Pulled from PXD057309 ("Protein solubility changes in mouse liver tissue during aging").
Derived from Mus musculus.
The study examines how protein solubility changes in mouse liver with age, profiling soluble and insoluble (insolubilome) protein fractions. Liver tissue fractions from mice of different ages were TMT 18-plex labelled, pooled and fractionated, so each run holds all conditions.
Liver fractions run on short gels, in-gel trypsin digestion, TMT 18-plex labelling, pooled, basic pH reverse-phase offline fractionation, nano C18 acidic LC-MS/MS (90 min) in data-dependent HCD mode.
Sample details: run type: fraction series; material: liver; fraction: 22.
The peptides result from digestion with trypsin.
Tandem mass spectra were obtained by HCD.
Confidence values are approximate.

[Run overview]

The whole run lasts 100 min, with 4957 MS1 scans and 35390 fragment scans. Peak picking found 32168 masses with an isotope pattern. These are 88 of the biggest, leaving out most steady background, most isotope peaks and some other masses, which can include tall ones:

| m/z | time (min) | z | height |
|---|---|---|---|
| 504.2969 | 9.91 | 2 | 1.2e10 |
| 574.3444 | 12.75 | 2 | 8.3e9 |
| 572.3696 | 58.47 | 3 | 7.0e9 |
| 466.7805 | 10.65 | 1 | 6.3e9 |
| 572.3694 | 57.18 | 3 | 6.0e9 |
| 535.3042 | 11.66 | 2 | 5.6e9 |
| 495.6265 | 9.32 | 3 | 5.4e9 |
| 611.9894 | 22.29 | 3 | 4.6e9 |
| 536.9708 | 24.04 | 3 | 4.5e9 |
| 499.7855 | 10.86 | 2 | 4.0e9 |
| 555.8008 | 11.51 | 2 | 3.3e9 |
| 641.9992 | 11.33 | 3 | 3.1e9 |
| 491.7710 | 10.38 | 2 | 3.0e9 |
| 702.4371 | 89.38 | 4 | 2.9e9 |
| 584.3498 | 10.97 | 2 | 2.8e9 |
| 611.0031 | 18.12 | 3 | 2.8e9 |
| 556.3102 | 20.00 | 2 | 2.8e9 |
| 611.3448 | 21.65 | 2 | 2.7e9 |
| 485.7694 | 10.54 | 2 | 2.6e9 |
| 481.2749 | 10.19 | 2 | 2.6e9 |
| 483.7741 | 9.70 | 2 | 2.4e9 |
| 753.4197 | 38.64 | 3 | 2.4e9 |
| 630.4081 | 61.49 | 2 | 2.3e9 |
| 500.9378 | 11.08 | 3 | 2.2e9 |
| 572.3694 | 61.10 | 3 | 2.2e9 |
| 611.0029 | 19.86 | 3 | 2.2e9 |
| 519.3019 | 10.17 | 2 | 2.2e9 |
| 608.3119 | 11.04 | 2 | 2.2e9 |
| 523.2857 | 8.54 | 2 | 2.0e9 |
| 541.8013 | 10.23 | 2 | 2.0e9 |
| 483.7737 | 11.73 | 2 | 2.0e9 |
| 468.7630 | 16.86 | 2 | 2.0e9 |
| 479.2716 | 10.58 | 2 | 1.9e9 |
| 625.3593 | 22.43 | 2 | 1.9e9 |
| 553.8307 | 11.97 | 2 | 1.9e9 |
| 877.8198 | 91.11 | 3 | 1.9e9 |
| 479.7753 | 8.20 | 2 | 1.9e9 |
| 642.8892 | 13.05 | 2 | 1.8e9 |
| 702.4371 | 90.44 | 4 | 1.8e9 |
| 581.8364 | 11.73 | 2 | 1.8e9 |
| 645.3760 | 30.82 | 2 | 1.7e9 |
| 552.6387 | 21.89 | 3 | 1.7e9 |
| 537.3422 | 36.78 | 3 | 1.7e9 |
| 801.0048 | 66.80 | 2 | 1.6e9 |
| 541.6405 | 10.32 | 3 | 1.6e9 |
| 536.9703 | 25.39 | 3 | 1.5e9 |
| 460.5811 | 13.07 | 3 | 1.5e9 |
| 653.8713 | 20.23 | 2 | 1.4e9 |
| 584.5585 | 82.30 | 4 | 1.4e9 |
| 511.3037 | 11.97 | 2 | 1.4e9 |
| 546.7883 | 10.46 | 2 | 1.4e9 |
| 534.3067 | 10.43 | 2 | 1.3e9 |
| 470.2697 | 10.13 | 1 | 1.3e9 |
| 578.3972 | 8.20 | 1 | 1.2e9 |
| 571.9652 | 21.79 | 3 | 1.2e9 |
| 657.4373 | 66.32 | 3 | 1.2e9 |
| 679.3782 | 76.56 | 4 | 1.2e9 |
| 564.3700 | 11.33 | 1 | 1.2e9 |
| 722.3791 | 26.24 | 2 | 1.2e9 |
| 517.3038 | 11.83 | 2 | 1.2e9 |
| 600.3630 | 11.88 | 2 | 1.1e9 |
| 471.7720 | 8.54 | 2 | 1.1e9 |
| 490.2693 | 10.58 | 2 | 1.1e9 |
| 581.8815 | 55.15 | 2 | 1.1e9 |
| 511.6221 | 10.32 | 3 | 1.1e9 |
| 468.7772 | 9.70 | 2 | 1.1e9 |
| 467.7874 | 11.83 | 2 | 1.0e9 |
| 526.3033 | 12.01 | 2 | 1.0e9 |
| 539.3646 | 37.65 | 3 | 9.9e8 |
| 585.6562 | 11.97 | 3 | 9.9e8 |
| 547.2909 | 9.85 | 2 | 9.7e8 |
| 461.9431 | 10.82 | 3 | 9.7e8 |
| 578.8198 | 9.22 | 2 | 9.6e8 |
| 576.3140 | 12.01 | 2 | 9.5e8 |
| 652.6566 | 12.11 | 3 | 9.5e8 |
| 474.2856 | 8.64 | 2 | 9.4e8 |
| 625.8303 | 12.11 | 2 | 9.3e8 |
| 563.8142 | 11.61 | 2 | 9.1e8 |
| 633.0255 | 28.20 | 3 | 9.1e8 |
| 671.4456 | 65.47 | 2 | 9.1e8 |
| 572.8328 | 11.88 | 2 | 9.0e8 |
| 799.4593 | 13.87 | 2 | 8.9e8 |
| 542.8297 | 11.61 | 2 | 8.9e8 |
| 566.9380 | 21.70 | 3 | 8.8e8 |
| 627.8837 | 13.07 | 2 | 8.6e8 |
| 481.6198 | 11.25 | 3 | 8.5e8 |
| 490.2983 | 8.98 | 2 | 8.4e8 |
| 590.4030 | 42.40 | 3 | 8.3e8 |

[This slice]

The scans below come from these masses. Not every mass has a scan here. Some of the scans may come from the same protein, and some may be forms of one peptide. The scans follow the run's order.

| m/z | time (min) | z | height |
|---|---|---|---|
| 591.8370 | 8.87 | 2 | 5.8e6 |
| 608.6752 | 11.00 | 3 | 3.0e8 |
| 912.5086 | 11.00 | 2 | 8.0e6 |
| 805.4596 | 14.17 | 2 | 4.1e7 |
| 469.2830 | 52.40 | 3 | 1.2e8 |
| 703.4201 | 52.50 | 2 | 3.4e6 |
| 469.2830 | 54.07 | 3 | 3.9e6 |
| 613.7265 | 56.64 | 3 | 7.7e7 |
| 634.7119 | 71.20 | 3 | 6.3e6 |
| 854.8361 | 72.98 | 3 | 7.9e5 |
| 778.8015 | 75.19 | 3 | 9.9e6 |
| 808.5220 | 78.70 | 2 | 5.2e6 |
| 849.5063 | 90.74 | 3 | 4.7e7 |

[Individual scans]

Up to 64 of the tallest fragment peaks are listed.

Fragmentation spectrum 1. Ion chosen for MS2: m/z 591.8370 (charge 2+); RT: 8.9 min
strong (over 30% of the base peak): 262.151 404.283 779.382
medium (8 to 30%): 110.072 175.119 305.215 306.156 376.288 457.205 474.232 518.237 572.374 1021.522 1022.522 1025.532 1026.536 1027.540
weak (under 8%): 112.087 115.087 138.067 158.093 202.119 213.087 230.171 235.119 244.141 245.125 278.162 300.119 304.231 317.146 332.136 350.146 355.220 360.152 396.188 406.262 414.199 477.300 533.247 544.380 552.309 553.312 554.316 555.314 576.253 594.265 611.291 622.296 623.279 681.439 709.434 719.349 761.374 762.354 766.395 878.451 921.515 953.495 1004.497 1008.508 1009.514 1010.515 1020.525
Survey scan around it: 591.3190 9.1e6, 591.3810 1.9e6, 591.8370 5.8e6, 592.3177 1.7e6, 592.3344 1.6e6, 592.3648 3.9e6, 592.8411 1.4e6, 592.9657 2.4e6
Peak annotations:
110.072  imm. H
112.087  imm. R-NH3
158.093  y1-NH3
175.119  y1
213.087  int. PD
235.119  int. HP
244.141  y2-H2O
245.125  y2-NH3
262.151  y2
300.119  int. PDS
305.215  intact tag
306.156  int. PAH
350.146  int. HPD
355.220  b4(2+)
360.152  y3-NH3
376.288  a1
404.283  b1
457.205  y4-NH3
474.232  y4
518.237  int. PAHPD
544.380  a3
572.374  b3
594.265  y5-NH3
611.291  y5
681.439  a4
709.434  b4
761.374  y7-H2O
762.354  y7-NH3
779.382  y7
921.515  b6
First choice: [TMTpro]-VPAHPDSR (secure, 98%)
From: Probable cytosolic iron-sulfur protein assembly protein CIAO1 (Ciao1, Q99KN2)

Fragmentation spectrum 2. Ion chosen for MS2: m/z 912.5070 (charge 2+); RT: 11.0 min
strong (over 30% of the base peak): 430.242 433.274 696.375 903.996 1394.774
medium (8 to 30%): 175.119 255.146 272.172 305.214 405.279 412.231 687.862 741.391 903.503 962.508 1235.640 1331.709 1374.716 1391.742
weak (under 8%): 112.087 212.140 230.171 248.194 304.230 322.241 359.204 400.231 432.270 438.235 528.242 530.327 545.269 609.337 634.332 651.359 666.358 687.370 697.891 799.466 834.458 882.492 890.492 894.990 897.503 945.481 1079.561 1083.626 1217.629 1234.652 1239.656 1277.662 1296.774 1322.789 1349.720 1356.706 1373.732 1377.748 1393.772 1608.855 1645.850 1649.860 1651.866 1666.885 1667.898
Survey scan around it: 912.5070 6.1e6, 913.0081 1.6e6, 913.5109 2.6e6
Peak annotations:
112.087  imm. R-NH3
175.119  y1
255.146  y2-NH3
272.172  y2
305.214  intact tag
359.204  y3
405.279  a1
412.231  y4-H2O
430.242  y4
433.274  b1
438.235  int. PPTAA
528.242  y5-NH3
530.327  b2
545.269  y5
687.370  y14-H2O(2+)
687.862  y14-NH3(2+)
696.375  y14(2+)
697.891  b11(2+)
741.391  y7
799.466  b5
903.503  precursor-H2O(2+)
903.996  precursor-NH3(2+)
1079.561  y11-NH3
1083.626  b8
1277.662  y13-NH3
1373.732  y14-H2O
1374.716  y14-NH3
1377.748  b11-NH3
1391.742  y14
1394.774  b11
First choice: [TMTpro]-QPPTAAGRPVDASPR (secure, 99%)
From: Cytoplasmic dynein 1 light intermediate chain 1 (Dync1li1, Q8R1Q8)

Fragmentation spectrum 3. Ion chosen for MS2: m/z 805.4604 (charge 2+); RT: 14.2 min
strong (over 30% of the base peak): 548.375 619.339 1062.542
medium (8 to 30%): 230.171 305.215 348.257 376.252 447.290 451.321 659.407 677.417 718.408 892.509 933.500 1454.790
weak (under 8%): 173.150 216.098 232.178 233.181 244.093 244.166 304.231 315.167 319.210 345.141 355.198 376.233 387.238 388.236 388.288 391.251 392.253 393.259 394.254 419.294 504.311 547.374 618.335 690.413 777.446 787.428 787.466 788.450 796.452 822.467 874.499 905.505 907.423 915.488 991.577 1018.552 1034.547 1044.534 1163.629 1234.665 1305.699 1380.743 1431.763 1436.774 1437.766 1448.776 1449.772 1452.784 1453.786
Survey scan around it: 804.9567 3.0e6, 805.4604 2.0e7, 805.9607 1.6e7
Peak annotations:
216.098  int. SQ
244.093  int. AGD
305.215  intact tag
315.167  int. VSQ
345.141  int. SQE
348.257  a1
376.252  b1
419.294  a2
447.290  b2
451.321  y1
504.311  b3
548.375  y2
619.339  b4
659.407  y3-H2O
677.417  y3
690.413  a5
718.408  b5
787.428  b6-H2O
787.466  y4-H2O
788.450  y4-NH3
796.452  precursor-H2O(2+)
874.499  y5-H2O
892.509  y5
905.505  a7
915.488  b7-H2O
933.500  b7
991.577  y6
1034.547  a8
1044.534  b8-H2O
1062.542  b8
1163.629  y8
1234.665  y9
First choice: [TMTpro]-AAGDVSQEPK[TMTpro] (secure, 99%)
From: High mobility group nucleosome-binding domain-containing protein 5 (Hmgn5, Q9JL35)

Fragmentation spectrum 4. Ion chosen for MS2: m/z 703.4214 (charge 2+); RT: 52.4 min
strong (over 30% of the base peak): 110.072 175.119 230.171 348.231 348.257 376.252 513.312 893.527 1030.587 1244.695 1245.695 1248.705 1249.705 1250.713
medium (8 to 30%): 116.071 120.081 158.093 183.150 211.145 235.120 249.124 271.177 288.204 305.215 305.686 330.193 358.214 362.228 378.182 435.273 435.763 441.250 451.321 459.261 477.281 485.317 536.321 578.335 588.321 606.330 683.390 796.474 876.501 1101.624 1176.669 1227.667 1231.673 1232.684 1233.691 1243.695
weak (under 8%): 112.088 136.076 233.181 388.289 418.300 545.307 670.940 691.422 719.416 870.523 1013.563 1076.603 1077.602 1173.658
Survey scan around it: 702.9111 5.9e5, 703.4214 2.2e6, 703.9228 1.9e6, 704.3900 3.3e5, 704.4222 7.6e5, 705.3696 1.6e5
Peak annotations:
110.072  imm. H
112.088  imm. R-NH3
120.081  imm. F
158.093  y1-NH3
175.119  y1
183.150  int. PL-CO
211.145  int. PL
235.120  int. HP
249.124  int. FT
271.177  y2-NH3
288.204  y2
305.215  intact tag
348.257  a1
358.214  int. PLF
362.228  b4(2+)
376.252  b1
435.273  y3
435.763  b5(2+)
459.261  int. PLFT
477.281  b6-H2O(2+)
485.317  a2
513.312  b2
536.321  y4
606.330  int. PLFTF
683.390  y5
719.416  int. PLFTFL
796.474  y6
870.523  b5
876.501  y7-NH3
893.527  y7
1013.563  y8-NH3
1030.587  y8
First choice: [TMTpro]-AHPLFTFLR (secure, 99%)
From: Glutathione peroxidase 1 (Gpx1, P11352)

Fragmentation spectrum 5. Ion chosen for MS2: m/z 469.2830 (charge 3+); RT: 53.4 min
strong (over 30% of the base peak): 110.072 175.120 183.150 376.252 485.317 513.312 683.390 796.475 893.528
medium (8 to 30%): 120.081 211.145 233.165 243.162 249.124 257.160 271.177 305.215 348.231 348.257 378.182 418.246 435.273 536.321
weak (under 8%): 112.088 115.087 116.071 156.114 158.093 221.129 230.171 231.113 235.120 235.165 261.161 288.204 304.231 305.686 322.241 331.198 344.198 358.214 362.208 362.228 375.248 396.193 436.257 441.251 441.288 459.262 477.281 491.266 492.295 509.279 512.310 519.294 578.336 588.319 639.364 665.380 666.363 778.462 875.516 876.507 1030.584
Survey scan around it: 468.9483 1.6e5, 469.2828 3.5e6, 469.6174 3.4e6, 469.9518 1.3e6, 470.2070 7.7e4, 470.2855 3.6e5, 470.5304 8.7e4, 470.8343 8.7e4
The same neutral mass as scan 4, at another charge. The peaks in common include scan 4's y1, y2, y3, y4, y5, y6, y7 and y8.
Peak annotations:
110.072  imm. H
112.088  imm. R-NH3
120.081  imm. F
158.093  y1-NH3
175.120  y1
183.150  int. PL-CO
211.145  int. PL
221.129  int. FT-CO
231.113  int. FT-H2O
233.165  int. LF-CO
235.120  int. HP
249.124  int. FT
257.160  b2(2+)
261.161  int. LF
271.177  y2-NH3
288.204  y2
305.215  intact tag
305.686  b3(2+)
344.198  y8(3+)
348.257  a1
358.214  int. PLF
362.208  int. LFT
362.228  b4(2+)
376.252  b1
378.182  int. FTF-H2O
396.193  int. FTF
418.246  y3-NH3
435.273  y3
459.262  int. PLFT
477.281  b6-H2O(2+)
485.317  a2
509.279  int. LFTF
513.312  b2
519.294  y4-NH3
536.321  y4
665.380  y5-H2O
666.363  y5-NH3
683.390  y5
778.462  y6-H2O
796.475  y6
875.516  y7-H2O
876.507  y7-NH3
893.528  y7
1030.584  y8
First choice: [TMTpro]-AHPLFTFLR (secure, 99%)
From: Glutathione peroxidase 1 (Gpx1, P11352)

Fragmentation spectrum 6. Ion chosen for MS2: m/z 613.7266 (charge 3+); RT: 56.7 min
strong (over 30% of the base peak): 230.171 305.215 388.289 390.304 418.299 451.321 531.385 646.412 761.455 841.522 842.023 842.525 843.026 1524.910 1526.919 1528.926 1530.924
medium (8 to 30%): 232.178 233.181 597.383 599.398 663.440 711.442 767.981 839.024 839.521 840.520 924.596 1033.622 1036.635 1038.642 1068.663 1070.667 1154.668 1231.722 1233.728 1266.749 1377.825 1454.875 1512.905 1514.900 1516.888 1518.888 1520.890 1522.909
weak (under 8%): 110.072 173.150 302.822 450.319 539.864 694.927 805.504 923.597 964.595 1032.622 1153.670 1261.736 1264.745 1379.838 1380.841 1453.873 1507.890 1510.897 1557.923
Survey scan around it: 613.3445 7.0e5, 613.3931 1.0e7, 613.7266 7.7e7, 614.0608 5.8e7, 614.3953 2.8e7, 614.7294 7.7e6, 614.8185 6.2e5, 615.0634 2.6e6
Peak annotations:
305.215  intact tag
390.304  a1
418.299  b1
451.321  y1
531.385  b2
539.864  b4(2+)
597.383  y4(2+)
646.412  b3
694.927  b6(2+)
711.442  y6(2+)
761.455  y3
First choice: [TMTpro]-ILDK[TMTpro]FYK[TMTpro] (probable, 95%)
From: ATP-dependent RNA helicase SUPV3L1, mitochondrial (Supv3l1, Q80YD1)

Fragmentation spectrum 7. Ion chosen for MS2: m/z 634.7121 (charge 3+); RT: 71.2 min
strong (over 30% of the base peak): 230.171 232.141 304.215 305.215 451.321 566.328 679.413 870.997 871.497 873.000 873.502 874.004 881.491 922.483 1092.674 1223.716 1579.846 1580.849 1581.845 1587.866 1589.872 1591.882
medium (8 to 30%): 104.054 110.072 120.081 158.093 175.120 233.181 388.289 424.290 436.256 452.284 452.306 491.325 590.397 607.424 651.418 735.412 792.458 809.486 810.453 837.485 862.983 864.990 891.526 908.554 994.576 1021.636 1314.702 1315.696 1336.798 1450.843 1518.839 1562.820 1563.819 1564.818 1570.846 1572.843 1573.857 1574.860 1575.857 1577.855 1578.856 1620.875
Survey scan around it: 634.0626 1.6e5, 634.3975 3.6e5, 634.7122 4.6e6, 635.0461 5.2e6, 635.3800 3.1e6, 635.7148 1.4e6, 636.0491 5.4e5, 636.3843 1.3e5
Peak annotations:
104.054  imm. M
120.081  imm. F
304.215  y2(2+)
305.215  intact tag
424.290  a1
451.321  y1
452.284  b1
566.328  b2
590.397  y2-NH3
607.424  y2
651.418  a3
679.413  b3
792.458  y4-NH3
809.486  y4
810.453  b4
881.491  b5
891.526  y5-NH3
908.554  y5
994.576  b6
1021.636  y6
1092.674  y7
1223.716  y8
1336.798  y9
1450.843  y10
First choice: [TMTpro]-FNLMAIVSDRK[TMTpro] (secure, 99%)
From: Ubiquitin carboxyl-terminal hydrolase isozyme L5 (Uchl5, Q9WUP7)

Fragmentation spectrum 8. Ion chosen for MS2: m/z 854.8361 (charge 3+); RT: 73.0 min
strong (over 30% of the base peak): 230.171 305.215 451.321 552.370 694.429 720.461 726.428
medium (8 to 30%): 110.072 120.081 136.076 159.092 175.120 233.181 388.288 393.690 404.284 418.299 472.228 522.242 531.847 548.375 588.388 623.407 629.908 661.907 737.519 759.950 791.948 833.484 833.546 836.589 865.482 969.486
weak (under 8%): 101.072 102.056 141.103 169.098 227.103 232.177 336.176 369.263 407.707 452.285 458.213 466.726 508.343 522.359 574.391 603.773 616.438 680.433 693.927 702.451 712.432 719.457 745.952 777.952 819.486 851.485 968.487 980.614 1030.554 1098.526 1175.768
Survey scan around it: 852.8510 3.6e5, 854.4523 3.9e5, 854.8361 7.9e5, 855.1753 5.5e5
Peak annotations:
102.056  imm. E
120.081  imm. F
141.103  int. PA-CO
169.098  int. PA
227.103  int. PE
305.215  intact tag
369.263  b1(2+)
451.321  y1
531.847  b4(2+)
552.370  y2
588.388  b5(2+)
623.407  y3
661.907  b6(2+)
702.451  y4-H2O
720.461  y4
726.428  b7(2+)
737.519  b1
791.948  b8(2+)
833.546  y5
836.589  b2
865.482  b9(2+)
980.614  y6
1175.768  b5
First choice: [TMTpro]-K[TMTpro]VPELM[Oxidation]EMFLPATK[TMTpro] (secure, 99%)
From: AP-1 complex subunit gamma-1 (Ap1g1, P22892)

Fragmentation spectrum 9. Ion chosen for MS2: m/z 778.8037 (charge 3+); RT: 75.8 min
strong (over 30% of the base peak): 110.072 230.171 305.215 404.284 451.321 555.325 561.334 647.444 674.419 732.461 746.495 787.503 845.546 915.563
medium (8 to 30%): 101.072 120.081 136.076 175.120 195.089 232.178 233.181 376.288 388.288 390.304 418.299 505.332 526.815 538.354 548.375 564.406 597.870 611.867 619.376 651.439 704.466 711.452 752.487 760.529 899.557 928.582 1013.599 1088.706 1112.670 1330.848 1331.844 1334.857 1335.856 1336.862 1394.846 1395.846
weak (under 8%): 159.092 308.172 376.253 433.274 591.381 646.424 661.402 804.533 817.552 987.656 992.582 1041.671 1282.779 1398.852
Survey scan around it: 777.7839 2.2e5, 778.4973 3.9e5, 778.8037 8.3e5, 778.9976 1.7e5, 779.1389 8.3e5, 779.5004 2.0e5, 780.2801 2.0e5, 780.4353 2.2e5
Peak annotations:
101.072  imm. Q
110.072  imm. H
120.081  imm. F
195.089  int. HG
305.215  intact tag
308.172  int. HGL
433.274  b2
451.321  y1
526.815  b8(2+)
538.354  y2
555.325  b9(2+)
561.334  b4
611.867  b10(2+)
646.424  a5
651.439  y3
661.402  b11(2+)
674.419  b5
752.487  y4
787.503  b6
899.557  y5
915.563  b7
1013.599  y6
1112.670  y7
1282.779  y9
First choice: [TMTpro]-GAGALLQHGLVNFTLSK[TMTpro] (secure, 99%)
From: Serine--tRNA ligase, mitochondrial (Sars2, Q9JJL8)

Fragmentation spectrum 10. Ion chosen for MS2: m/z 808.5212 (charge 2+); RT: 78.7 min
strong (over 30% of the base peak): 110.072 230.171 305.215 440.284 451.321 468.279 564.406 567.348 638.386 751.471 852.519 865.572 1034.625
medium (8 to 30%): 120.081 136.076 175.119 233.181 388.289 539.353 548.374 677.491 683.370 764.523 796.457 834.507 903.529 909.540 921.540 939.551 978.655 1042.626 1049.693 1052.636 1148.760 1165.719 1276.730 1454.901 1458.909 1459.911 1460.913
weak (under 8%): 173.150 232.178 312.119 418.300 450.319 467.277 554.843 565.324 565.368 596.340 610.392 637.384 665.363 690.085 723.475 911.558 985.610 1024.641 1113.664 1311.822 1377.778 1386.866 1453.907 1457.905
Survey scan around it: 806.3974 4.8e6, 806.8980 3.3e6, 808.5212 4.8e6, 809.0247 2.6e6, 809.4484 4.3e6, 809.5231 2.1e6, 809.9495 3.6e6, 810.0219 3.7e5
Peak annotations:
136.076  imm. Y
305.215  intact tag
440.284  a1
451.321  y1
468.279  b1
539.353  a2
564.406  y2
567.348  b2
610.392  a3
638.386  b3
677.491  y3
723.475  a4
751.471  b4
764.523  y4
834.507  b5-H2O
852.519  b5
865.572  y5
911.558  a6
921.540  b6-H2O
939.551  b6
978.655  y6
1024.641  a7
1034.625  b7-H2O
1049.693  y7
1052.636  b7
1148.760  y8
1165.719  b8
First choice: [TMTpro]-YVALTSLLK[TMTpro] (secure, 99%)
From: AP-1 complex subunit gamma-1 (Ap1g1, P22892)

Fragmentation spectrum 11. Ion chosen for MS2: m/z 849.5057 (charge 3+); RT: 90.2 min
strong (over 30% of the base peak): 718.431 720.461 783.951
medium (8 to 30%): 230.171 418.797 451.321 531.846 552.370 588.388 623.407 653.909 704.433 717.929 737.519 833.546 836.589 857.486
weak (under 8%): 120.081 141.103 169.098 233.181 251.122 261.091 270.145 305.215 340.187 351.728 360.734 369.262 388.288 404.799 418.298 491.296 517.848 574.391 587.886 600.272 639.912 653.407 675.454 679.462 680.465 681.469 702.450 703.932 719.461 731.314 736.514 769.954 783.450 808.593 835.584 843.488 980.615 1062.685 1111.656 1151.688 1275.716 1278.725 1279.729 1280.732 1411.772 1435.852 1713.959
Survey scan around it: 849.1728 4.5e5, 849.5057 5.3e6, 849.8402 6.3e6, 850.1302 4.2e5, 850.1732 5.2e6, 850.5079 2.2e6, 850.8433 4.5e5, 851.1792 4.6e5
Against scan 8, this peptide measures about 15.99 Da lighter. The peaks in common include that scan's b4(2+), b5(2+), y1, y2, y3, y4, y5 and y6. Moved by the same mass, divided by the ion's charge: that scan's b6(2+) to 653.909, b7(2+) to 718.431, b8(2+) to 783.951, b9(2+) to 857.486.
Peak annotations:
120.081  imm. F
141.103  int. PA-CO
169.098  int. PA
261.091  int. ME
270.145  int. PAT
305.215  intact tag
340.187  int. PEL
351.728  y4-H2O(2+)
360.734  y4(2+)
369.262  b1(2+)
418.797  b2(2+)
451.321  y1
531.846  b4(2+)
552.370  y2
588.388  b5(2+)
600.272  int. PELME
623.407  y3
653.909  b6(2+)
702.450  y4-H2O
718.431  b7(2+)
720.461  y4
731.314  int. PELMEM
737.519  b1
783.951  b8(2+)
808.593  a2
833.546  y5
836.589  b2
857.486  b9(2+)
980.615  y6
1062.685  b4
1111.656  y7
1435.852  b7
1713.959  b9
First choice: [TMTpro]-K[TMTpro]VPELMEMFLPATK[TMTpro] (secure, 99%)
From: AP-1 complex subunit gamma-1 (Ap1g1, P22892)

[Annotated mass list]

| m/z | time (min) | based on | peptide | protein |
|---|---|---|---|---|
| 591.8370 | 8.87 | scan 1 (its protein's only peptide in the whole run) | [TMTpro]-VPAHPDSR | Ciao1 (rests on one peptide) |
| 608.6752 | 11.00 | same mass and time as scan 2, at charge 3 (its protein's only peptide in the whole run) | [TMTpro]-QPPTAAGRPVDASPR | Dync1li1 (rests on one peptide) |
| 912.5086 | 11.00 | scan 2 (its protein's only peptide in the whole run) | [TMTpro]-QPPTAAGRPVDASPR | Dync1li1 (rests on one peptide) |
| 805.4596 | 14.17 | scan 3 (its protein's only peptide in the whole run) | [TMTpro]-AAGDVSQEPK[TMTpro] | Hmgn5 (rests on one peptide) |
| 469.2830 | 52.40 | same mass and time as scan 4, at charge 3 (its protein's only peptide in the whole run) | [TMTpro]-AHPLFTFLR | Gpx1 (rests on one peptide) |
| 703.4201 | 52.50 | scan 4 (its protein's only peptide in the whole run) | [TMTpro]-AHPLFTFLR | Gpx1 (rests on one peptide) |
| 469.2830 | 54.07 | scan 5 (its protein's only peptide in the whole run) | [TMTpro]-AHPLFTFLR | Gpx1 (rests on one peptide) |
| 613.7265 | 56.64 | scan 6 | [TMTpro]-ILDK[TMTpro]FYK[TMTpro] | Supv3l1 |
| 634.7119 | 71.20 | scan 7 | [TMTpro]-FNLMAIVSDRK[TMTpro] | Uchl5 |
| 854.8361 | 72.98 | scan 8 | [TMTpro]-K[TMTpro]VPELM[Oxidation]EMFLPATK[TMTpro] | Ap1g1 |
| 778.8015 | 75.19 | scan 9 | [TMTpro]-GAGALLQHGLVNFTLSK[TMTpro] | Sars2 |
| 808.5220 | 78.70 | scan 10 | [TMTpro]-YVALTSLLK[TMTpro] | Ap1g1 |
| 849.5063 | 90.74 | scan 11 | [TMTpro]-K[TMTpro]VPELMEMFLPATK[TMTpro] | Ap1g1 |

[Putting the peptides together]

- Scans 8, 10 and 11: 2 peptides of AP-1 complex subunit gamma-1 (Ap1g1, P22892). These scans cover residues 167-180 and 326-334 of its 822 residues.